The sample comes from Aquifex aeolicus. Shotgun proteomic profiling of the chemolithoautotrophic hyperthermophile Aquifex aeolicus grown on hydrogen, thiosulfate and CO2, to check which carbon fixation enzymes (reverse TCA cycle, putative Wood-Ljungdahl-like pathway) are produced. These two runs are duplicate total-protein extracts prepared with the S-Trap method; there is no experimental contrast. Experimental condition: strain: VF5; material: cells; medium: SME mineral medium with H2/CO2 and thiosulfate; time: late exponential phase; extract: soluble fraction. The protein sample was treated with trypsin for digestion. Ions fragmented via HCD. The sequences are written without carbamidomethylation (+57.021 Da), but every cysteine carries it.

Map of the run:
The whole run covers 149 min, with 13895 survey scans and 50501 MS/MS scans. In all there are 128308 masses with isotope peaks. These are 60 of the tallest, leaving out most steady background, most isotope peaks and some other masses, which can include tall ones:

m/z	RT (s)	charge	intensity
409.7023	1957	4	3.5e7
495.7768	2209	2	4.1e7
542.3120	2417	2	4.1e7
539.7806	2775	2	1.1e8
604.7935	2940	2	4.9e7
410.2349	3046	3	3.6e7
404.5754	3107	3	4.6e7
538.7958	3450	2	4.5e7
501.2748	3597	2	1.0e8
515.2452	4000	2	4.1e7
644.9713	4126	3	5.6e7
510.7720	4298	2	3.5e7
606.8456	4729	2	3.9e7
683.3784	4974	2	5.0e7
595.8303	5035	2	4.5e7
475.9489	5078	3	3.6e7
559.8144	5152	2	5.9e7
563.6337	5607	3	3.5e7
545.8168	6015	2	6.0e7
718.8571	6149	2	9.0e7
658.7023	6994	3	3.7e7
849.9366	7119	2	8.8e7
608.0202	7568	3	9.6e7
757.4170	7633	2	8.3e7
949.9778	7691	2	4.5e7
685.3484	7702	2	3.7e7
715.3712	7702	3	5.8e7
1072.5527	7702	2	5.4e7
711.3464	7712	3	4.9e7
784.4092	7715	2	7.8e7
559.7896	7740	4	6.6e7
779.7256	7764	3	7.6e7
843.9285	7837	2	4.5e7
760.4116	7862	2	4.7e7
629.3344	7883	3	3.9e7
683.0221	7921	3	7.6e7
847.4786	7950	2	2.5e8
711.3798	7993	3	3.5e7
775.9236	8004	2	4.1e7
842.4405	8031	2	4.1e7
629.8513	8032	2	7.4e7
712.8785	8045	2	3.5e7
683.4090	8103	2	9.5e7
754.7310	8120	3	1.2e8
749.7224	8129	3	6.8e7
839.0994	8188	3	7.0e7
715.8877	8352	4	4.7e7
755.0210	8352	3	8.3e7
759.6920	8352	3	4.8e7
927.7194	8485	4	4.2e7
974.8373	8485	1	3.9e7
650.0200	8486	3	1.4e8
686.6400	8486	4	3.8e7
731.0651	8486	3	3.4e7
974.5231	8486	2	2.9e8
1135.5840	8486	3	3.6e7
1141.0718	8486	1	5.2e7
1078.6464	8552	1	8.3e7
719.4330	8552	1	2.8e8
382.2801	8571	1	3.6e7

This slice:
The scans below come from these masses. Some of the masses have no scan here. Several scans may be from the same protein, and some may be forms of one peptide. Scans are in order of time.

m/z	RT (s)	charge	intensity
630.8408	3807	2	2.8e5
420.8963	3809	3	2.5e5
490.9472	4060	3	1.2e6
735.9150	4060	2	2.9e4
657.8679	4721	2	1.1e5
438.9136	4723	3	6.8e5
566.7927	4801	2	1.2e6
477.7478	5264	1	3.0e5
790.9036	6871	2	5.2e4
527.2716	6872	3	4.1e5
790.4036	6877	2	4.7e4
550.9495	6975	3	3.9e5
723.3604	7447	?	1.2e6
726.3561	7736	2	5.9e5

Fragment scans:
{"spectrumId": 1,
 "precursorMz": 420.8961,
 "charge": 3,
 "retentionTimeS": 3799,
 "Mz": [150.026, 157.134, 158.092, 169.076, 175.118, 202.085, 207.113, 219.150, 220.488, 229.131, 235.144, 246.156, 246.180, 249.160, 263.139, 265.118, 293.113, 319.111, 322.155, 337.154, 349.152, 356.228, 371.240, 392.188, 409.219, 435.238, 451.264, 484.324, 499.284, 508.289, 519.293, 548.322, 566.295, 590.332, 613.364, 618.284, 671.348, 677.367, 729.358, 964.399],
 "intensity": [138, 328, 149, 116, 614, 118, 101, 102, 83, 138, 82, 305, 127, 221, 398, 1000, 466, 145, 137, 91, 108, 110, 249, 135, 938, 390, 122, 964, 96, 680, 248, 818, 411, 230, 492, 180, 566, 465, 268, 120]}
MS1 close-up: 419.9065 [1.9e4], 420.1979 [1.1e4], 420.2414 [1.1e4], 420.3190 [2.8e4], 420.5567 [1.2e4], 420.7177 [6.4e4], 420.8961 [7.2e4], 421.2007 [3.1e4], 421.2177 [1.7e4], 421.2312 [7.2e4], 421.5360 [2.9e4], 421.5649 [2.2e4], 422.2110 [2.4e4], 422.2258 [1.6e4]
Labelled peaks:
158.092 y1-17
175.118 y1
229.131 y2-17
246.156 y2
349.152 NYA internal
356.228 b3
392.188 y3-17
409.219 y3
508.289 y4
519.293 b4
590.332 b5
671.348 y5
Putative peptide: KLNYAYVYAR
Conf.: 99%
Next best: none

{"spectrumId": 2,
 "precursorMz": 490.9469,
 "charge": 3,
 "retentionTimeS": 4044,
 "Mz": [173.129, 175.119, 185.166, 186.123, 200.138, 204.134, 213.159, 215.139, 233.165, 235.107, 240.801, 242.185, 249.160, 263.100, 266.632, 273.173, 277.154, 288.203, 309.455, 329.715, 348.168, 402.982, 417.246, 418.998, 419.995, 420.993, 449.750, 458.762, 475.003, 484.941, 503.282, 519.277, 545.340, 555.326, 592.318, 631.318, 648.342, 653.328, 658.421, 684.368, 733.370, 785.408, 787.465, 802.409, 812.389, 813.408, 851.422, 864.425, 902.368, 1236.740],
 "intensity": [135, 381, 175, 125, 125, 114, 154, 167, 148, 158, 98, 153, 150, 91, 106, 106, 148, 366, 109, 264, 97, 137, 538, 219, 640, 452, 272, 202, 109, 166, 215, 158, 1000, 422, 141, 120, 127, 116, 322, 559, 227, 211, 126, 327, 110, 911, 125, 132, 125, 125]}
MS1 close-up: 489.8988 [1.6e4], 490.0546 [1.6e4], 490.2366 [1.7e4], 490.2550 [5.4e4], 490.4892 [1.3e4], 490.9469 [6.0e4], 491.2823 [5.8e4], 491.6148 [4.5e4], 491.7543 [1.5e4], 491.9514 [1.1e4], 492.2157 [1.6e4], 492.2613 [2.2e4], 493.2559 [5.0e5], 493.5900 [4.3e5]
Labelled peaks:
175.119 y1
185.166 LV-28 internal
213.159 LV internal
242.185 IK internal
273.173 y4^2
288.203 y2
329.715 y5^2
417.246 y3
449.750 y7-18^2
458.762 y7^2
484.941 precursor-18^3
545.340 y4
555.326 b5
592.318 b10^2
658.421 y5
684.368 b6
787.465 y6
813.408 b7
Putative peptide: RLVGEEEIKELR
Conf.: 99%
Next best: none

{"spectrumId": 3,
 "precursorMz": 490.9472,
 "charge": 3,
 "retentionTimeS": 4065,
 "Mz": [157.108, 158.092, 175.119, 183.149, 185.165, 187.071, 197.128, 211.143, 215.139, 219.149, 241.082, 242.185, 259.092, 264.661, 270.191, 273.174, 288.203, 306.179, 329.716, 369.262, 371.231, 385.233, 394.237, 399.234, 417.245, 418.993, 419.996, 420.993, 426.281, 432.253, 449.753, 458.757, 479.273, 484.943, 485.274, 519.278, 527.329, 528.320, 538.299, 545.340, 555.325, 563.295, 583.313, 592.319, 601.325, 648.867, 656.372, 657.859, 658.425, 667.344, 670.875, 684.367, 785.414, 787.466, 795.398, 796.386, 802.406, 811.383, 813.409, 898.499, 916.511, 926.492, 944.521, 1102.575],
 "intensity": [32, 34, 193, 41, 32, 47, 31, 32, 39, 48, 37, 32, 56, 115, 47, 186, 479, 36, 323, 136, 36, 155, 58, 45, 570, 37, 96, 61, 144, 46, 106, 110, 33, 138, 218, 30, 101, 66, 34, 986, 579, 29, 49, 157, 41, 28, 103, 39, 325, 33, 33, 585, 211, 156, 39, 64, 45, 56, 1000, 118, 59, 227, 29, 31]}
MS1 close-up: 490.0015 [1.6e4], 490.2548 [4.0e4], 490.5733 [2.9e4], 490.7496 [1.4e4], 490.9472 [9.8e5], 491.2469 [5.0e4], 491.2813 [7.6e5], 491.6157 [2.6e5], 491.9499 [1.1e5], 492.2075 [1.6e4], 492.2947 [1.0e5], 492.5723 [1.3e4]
Same precursor as scan 2 and at about the same time. Shared peaks include scan 2's y2, y3, y4, y4^2, y5, y5^2, y6 and y7^2.
Labelled peaks:
157.108 y1-18
158.092 y1-17
175.119 y1
187.071 GE internal
241.082 EE-18 internal
242.185 IK internal
259.092 EE internal
264.661 y4-17^2
270.191 b2
273.174 y4^2
288.203 y2
329.716 y5^2
369.262 b3
371.231 EIK internal
385.233 y6-18^2
394.237 y6^2
399.234 y3-18
417.245 y3
426.281 b4
449.753 y7-18^2
458.757 y7^2
484.943 precursor-18^3
485.274 precursor-17^3
527.329 y4-18
528.320 y4-17
538.299 b5-17
545.340 y4
555.325 b5
583.313 b10-18^2
592.319 b10^2
601.325 y10^2
648.867 b11^2
656.372 a6
657.859 y11^2
658.425 y5
667.344 b6-17
684.367 b6
785.414 a7
787.466 y6
795.398 b7-18
796.386 b7-17
813.409 b7
898.499 y7-18
916.511 y7
926.492 b8
1102.575 y9
Putative peptide: RLVGEEEIKELR
Conf.: 99%
Next best: none

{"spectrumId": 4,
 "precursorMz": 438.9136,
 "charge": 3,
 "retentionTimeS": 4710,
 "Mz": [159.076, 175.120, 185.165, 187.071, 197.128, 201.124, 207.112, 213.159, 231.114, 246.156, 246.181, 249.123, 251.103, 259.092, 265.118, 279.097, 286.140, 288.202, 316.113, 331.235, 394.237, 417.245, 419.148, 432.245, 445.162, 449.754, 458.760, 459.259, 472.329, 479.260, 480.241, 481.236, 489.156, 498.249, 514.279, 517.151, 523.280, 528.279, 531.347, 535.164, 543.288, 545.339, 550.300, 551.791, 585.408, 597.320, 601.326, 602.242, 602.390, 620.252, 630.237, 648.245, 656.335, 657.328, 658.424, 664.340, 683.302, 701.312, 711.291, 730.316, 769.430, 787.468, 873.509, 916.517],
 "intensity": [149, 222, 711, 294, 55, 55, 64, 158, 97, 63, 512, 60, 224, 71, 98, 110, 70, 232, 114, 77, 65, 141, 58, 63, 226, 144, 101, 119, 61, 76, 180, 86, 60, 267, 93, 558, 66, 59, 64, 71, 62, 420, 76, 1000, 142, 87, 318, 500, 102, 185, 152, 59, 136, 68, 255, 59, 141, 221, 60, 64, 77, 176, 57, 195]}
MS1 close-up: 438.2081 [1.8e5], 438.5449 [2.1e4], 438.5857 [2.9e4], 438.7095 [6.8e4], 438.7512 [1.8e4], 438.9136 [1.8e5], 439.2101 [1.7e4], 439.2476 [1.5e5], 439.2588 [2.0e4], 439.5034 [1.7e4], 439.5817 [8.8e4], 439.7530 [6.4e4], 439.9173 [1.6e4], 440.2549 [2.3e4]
Compared with scan 2, the neutral mass is about 156.10 Da lighter. Shared peaks include that scan's y1, y2, y3, y4, y5, y6 and y7^2.
Labelled peaks:
159.076 GE-28 internal
175.120 y1
185.165 a2
187.071 GE internal
213.159 b2
259.092 EE internal
286.140 VGE internal
288.202 y2
316.113 GEE internal
394.237 y6^2
417.245 y3
449.754 b8^2
458.760 y7^2
514.279 y8-18^2
523.280 y8^2
545.339 y4
551.791 y9^2
601.326 y10^2
658.424 y5
787.468 y6
916.517 y7
Putative peptide: LVGEEEIKELR
Conf.: 99%
Next best: none

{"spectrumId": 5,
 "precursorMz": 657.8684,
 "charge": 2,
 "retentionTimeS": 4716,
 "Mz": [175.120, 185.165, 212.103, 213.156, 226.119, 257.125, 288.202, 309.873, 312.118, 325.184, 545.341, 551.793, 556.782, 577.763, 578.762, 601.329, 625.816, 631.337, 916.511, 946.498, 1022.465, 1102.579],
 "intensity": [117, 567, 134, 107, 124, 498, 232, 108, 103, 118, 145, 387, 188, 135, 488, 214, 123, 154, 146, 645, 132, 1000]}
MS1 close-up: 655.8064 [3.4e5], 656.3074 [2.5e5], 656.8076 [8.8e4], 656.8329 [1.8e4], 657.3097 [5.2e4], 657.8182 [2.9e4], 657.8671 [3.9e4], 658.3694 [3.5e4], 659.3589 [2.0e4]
Same neutral mass as scan 4, at another charge and at about the same time. Shared peaks include that scan's y1, y2, y4, y7, y9^2 and y10^2.
Labelled peaks:
175.120 y1
185.165 a2
288.202 y2
545.341 y4
551.793 y9^2
601.329 y10^2
916.511 y7
1102.579 y9
Putative peptide: LVGEEEIKELR
Conf.: 99%
Next best: none

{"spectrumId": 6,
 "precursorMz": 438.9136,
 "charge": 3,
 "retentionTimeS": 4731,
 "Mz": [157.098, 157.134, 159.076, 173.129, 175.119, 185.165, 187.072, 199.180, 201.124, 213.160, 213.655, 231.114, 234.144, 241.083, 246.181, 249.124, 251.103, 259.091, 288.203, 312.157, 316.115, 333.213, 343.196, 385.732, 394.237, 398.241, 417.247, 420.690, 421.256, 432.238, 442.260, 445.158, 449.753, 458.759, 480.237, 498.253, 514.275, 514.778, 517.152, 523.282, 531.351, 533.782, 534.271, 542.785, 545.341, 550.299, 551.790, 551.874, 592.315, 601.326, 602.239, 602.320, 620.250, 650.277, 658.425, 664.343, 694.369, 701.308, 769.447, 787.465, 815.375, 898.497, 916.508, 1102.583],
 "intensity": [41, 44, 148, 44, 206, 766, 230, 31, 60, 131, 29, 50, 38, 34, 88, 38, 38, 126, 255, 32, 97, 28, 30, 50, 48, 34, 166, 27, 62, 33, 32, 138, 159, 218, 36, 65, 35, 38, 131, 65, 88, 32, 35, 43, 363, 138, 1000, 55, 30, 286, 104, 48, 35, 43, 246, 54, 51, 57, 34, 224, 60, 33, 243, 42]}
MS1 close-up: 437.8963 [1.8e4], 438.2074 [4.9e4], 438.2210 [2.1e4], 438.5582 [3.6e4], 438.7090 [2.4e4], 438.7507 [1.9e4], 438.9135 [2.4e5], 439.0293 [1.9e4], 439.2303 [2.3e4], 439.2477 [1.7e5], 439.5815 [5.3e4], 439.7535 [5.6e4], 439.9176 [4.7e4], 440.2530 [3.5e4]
The same precursor as scan 4 and at about the same time. The peaks in common include that scan's y5, y6, y6^2, y7, y7^2, y8^2, y9^2 and y10^2.
Labelled peaks:
157.098 VG internal
159.076 GE-28 internal
175.119 y1
185.165 a2
187.072 GE internal
213.160 b2
241.083 EE-18 internal
259.091 EE internal
288.203 y2
316.115 GEE internal
394.237 y6^2
417.247 y3
445.158 GEEE internal
449.753 b8^2
458.759 y7^2
514.275 b9^2
514.778 b9^2 13C
523.282 y8^2
542.785 y9-18^2
545.341 y4
551.790 y9^2
592.315 y10-18^2
601.326 y10^2
658.425 y5
769.447 y6-18
787.465 y6
898.497 b8
916.508 y7
1102.583 y9
Putative peptide: LVGEEEIKELR
Conf.: 99%
Next best: none

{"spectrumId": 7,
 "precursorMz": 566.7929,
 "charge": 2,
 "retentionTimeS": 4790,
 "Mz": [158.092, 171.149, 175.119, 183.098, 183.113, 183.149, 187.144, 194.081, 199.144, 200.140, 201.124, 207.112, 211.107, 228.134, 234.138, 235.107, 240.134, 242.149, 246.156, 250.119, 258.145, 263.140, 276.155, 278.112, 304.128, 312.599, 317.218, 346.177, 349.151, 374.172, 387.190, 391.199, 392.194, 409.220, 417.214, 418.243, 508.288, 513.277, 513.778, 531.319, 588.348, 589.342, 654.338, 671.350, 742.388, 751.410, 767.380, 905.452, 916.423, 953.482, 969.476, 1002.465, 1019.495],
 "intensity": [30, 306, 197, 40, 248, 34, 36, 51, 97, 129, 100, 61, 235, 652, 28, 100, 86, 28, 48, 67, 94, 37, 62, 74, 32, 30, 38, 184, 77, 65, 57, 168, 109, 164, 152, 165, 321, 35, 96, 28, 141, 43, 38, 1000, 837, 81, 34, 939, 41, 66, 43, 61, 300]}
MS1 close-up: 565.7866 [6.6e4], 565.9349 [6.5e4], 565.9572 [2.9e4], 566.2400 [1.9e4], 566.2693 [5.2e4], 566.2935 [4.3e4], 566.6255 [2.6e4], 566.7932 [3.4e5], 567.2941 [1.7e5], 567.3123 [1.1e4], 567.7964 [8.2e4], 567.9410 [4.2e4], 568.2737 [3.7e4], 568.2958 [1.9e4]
Relative to scan 1, this peptide measures about 128.10 Da lighter. The peaks in common include that scan's y1, y2, y3, y4 and y5. Moved by the same mass: that scan's b3 to 228.134 (b2 here), b4 to 391.199 (b3 here).
Labelled peaks:
158.092 y1-17
175.119 y1
200.140 a2
207.112 YA-28 internal
211.107 b2-17
228.134 b2
235.107 YA internal
246.156 y2
250.119 NY-28 internal
263.140 YV internal
278.112 NY internal
349.151 NYA internal
374.172 b3-17
391.199 b3
392.194 y3-17
409.220 y3
508.288 y4
671.350 y5
742.388 y6
905.452 y7
1002.465 y8-17
1019.495 y8
Putative peptide: LNYAYVYAR
Conf.: 99%
Next best: none

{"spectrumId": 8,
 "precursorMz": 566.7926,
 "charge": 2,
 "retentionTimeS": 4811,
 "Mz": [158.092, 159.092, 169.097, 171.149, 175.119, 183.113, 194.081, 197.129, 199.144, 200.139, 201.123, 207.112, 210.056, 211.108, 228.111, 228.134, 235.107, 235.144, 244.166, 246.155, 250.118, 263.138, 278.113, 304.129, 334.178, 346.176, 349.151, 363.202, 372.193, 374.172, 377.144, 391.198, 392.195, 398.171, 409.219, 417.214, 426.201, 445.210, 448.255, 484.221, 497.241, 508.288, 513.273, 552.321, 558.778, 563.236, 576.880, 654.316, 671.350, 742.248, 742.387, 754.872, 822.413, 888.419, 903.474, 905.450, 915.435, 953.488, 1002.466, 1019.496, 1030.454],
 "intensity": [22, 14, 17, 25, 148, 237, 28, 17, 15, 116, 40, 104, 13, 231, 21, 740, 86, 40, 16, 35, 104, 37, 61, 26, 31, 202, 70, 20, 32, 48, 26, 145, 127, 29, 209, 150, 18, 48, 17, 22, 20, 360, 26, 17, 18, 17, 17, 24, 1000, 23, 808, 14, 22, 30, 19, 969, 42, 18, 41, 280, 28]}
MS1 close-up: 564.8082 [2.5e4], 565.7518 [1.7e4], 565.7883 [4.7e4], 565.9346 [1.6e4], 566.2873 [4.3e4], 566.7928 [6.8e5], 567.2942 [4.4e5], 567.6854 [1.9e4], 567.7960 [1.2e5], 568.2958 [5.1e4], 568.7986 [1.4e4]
The same precursor as scan 7 and at about the same time. Shared peaks include that scan's y1, y2, y3, y4, y5, y6, y7 and y8.
Labelled peaks:
158.092 y1-17
175.119 y1
200.139 a2
207.112 YA-28 internal
211.108 b2-17
228.134 b2
235.107 YA internal
235.144 YV-28 internal
246.155 y2
250.118 NY-28 internal
263.138 YV internal
278.113 NY internal
334.178 AYV internal
349.151 NYA internal
363.202 a3
374.172 b3-17
391.198 b3
392.195 y3-17
398.171 YAY internal
409.219 y3
426.201 YVY internal
445.210 b4-17
497.241 YAYV internal
508.288 y4
671.350 y5
742.387 y6
888.419 y7-17
905.450 y7
1002.466 y8-17
1019.496 y8
Putative peptide: LNYAYVYAR
Conf.: 99%
Next best: none

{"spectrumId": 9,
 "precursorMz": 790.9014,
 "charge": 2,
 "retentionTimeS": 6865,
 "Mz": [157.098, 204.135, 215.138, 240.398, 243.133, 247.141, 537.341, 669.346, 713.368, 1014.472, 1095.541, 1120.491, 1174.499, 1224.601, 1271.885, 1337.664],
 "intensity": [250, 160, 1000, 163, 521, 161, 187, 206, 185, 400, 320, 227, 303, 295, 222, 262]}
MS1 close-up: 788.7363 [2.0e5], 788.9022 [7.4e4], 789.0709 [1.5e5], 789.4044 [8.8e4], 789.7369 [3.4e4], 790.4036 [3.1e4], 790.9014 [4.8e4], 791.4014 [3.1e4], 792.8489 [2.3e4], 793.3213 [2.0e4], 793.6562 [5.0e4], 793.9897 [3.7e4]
Labelled peaks:
215.138 a2
243.133 b2
537.341 y4
669.346 y10^2
1095.541 y8
1224.601 y9
1337.664 y10
Putative peptide: EILENWEEYVKK isolated at M+1
Conf.: 70%
Next best: none

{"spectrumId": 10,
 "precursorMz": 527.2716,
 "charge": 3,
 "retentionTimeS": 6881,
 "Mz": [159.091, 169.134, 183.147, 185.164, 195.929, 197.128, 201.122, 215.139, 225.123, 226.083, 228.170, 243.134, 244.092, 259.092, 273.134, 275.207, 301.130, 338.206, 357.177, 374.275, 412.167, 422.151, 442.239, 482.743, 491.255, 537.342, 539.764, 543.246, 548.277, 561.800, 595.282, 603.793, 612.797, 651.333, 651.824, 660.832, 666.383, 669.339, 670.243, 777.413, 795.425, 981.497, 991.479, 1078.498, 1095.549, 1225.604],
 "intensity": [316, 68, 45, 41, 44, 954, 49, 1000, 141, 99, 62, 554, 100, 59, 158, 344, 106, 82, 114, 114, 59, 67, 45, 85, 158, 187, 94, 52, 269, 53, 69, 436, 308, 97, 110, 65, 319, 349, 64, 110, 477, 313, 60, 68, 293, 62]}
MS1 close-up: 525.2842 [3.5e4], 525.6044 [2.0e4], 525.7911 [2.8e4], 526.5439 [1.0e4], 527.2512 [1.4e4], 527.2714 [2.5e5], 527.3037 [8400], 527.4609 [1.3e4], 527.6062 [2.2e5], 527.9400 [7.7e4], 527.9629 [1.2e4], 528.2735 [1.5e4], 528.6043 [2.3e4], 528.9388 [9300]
Labelled peaks:
159.091 imm. W
215.139 a2
225.123 b2-18
226.083 EN-18 internal
228.170 VK internal
243.134 b2
244.092 EN internal
259.092 EE internal
273.134 NW-28 internal
275.207 y2
301.130 NW internal
338.206 b3-18
357.177 LEN internal
374.275 y3
482.743 y7-17^2
491.255 y7^2
537.342 y4
539.764 y8-17^2
548.277 y8^2
603.793 y9-18^2
612.797 y9^2
660.832 y10-17^2
666.383 y5
669.339 y10^2
777.413 y6-18
795.425 y6
981.497 y7
1095.549 y8
Putative peptide: EILENWEEYVKK
Conf.: 99%
Next best: none

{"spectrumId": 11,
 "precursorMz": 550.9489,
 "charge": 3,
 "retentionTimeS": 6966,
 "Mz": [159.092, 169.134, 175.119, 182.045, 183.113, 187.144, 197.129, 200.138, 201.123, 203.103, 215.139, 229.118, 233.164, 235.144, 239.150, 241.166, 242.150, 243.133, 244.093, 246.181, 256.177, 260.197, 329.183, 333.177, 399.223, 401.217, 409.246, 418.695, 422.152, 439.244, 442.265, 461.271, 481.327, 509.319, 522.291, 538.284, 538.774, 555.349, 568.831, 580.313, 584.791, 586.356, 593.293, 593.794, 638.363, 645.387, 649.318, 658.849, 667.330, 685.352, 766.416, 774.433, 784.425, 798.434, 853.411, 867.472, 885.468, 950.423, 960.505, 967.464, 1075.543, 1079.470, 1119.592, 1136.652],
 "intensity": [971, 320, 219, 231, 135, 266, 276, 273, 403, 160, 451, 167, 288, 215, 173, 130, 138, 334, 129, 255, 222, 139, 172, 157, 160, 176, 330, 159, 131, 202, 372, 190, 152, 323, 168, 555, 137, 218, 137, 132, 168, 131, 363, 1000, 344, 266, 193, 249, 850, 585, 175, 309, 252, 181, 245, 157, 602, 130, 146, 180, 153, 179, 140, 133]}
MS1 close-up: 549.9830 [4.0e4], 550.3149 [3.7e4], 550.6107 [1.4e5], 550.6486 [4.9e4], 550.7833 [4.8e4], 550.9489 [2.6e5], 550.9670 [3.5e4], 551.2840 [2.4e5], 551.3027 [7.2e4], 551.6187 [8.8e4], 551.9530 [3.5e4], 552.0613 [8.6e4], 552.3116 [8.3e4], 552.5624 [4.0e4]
Labelled peaks:
159.092 imm. W
183.113 b2-17
200.138 b2
246.181 y2
329.183 b3
409.246 y3
418.695 y6-17^2
442.265 b4
538.284 y4
555.349 b5
649.318 y5-18
667.330 y5
798.434 b7
853.411 y6
950.423 y7-17
967.464 y7
1079.470 y8-17
Putative peptide: AKEILENWEEYVK
Conf.: 99%
Next best: none
Another precursor seems to contribute: VRPGVEQTVYDFIK/3 at m/z 550.97, with b2 256.177, y2 260.197, b5 509.319, y4 522.291, b6 638.363, y5 685.352, b7 766.416, y6 784.425, b8 867.472, y7 885.468

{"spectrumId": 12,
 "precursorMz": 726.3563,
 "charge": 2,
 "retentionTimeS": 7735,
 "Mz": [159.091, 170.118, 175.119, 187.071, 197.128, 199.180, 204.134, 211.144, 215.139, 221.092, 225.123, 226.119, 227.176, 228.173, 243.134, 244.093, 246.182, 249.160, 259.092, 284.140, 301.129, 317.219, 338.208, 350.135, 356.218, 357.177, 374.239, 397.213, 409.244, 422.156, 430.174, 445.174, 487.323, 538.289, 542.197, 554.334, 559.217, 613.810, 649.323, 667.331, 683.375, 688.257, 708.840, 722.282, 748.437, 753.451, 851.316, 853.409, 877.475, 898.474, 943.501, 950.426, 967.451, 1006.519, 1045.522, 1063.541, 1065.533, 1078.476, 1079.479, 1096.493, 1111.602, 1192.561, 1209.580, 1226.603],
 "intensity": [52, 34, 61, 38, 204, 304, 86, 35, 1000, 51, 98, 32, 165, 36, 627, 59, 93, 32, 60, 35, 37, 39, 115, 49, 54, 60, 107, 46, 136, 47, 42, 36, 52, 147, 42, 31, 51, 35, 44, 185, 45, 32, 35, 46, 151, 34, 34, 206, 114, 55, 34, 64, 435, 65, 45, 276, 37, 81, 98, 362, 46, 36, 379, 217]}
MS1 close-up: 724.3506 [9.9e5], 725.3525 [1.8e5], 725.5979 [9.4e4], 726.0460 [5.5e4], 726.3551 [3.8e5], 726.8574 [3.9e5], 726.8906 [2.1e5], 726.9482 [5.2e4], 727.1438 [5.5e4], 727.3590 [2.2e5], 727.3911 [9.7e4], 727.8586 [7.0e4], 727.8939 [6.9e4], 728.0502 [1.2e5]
Compared with scan 10, this peptide measures about 128.09 Da lighter. Recurring here: that scan's b2. Moved by the same mass: scan 10's y3 to 246.182 (y2 here), y4 to 409.244 (y3 here), y5 to 538.289 (y4 here), y6 to 667.331 (y5 here), y7 to 853.409 (y6 here).
Labelled peaks:
159.091 imm. W
215.139 a2
225.123 b2-18
243.134 b2
244.093 EN internal
246.182 y2
259.092 EE internal
301.129 NW internal
338.208 b3-18
356.218 b3
357.177 LEN internal
409.244 y3
422.156 EEY internal
430.174 ENW internal
445.174 WEE internal
538.289 y4
559.217 ENWE internal
649.323 y5-18
667.331 y5
853.409 y6
950.426 y7-17
967.451 y7
1078.476 y8-18
1079.479 y8-18 13C
1096.493 y8
1192.561 y9-17
1209.580 y9
Putative peptide: EILENWEEYVK
Conf.: 99%
Next best: none
Another precursor seems to contribute: LLYGEEGGFLGLGK/2 at m/z 726.89, with y2 204.134, b2 227.176, y3 317.219, y4 374.239, y5 487.323, y8 748.437, y9 877.475, y10 1006.519, y11 1063.541, y12 1226.603

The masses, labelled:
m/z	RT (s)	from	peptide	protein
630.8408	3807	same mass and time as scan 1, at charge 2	KLNYAYVYAR	gltB
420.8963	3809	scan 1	KLNYAYVYAR	gltB
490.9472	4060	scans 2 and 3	RLVGEEEIKELR	gltB
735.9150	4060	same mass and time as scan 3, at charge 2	RLVGEEEIKELR	gltB
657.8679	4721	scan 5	LVGEEEIKELR	gltB
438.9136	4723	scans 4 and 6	LVGEEEIKELR	gltB
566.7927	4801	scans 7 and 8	LNYAYVYAR	gltB
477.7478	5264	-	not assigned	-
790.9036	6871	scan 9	EILENWEEYVKK isolated at M+1 (uncertain)	gltB, if the peptide is right
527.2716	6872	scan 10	EILENWEEYVKK	gltB
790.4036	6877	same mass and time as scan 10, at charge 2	EILENWEEYVKK	gltB
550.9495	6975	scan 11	AKEILENWEEYVK	gltB
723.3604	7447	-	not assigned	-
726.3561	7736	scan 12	EILENWEEYVK	gltB

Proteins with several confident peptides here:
- Scans 1, 2, 3, 4, 5, 6, 7, 8, 10, 11 and 12: 7 peptides of Glutamate synthase [NADPH] large chain (gltB, O67512). These scans cover residues 1415-1436 and 1451-1464 of its 1493 residues. Scan 9 may belong here too.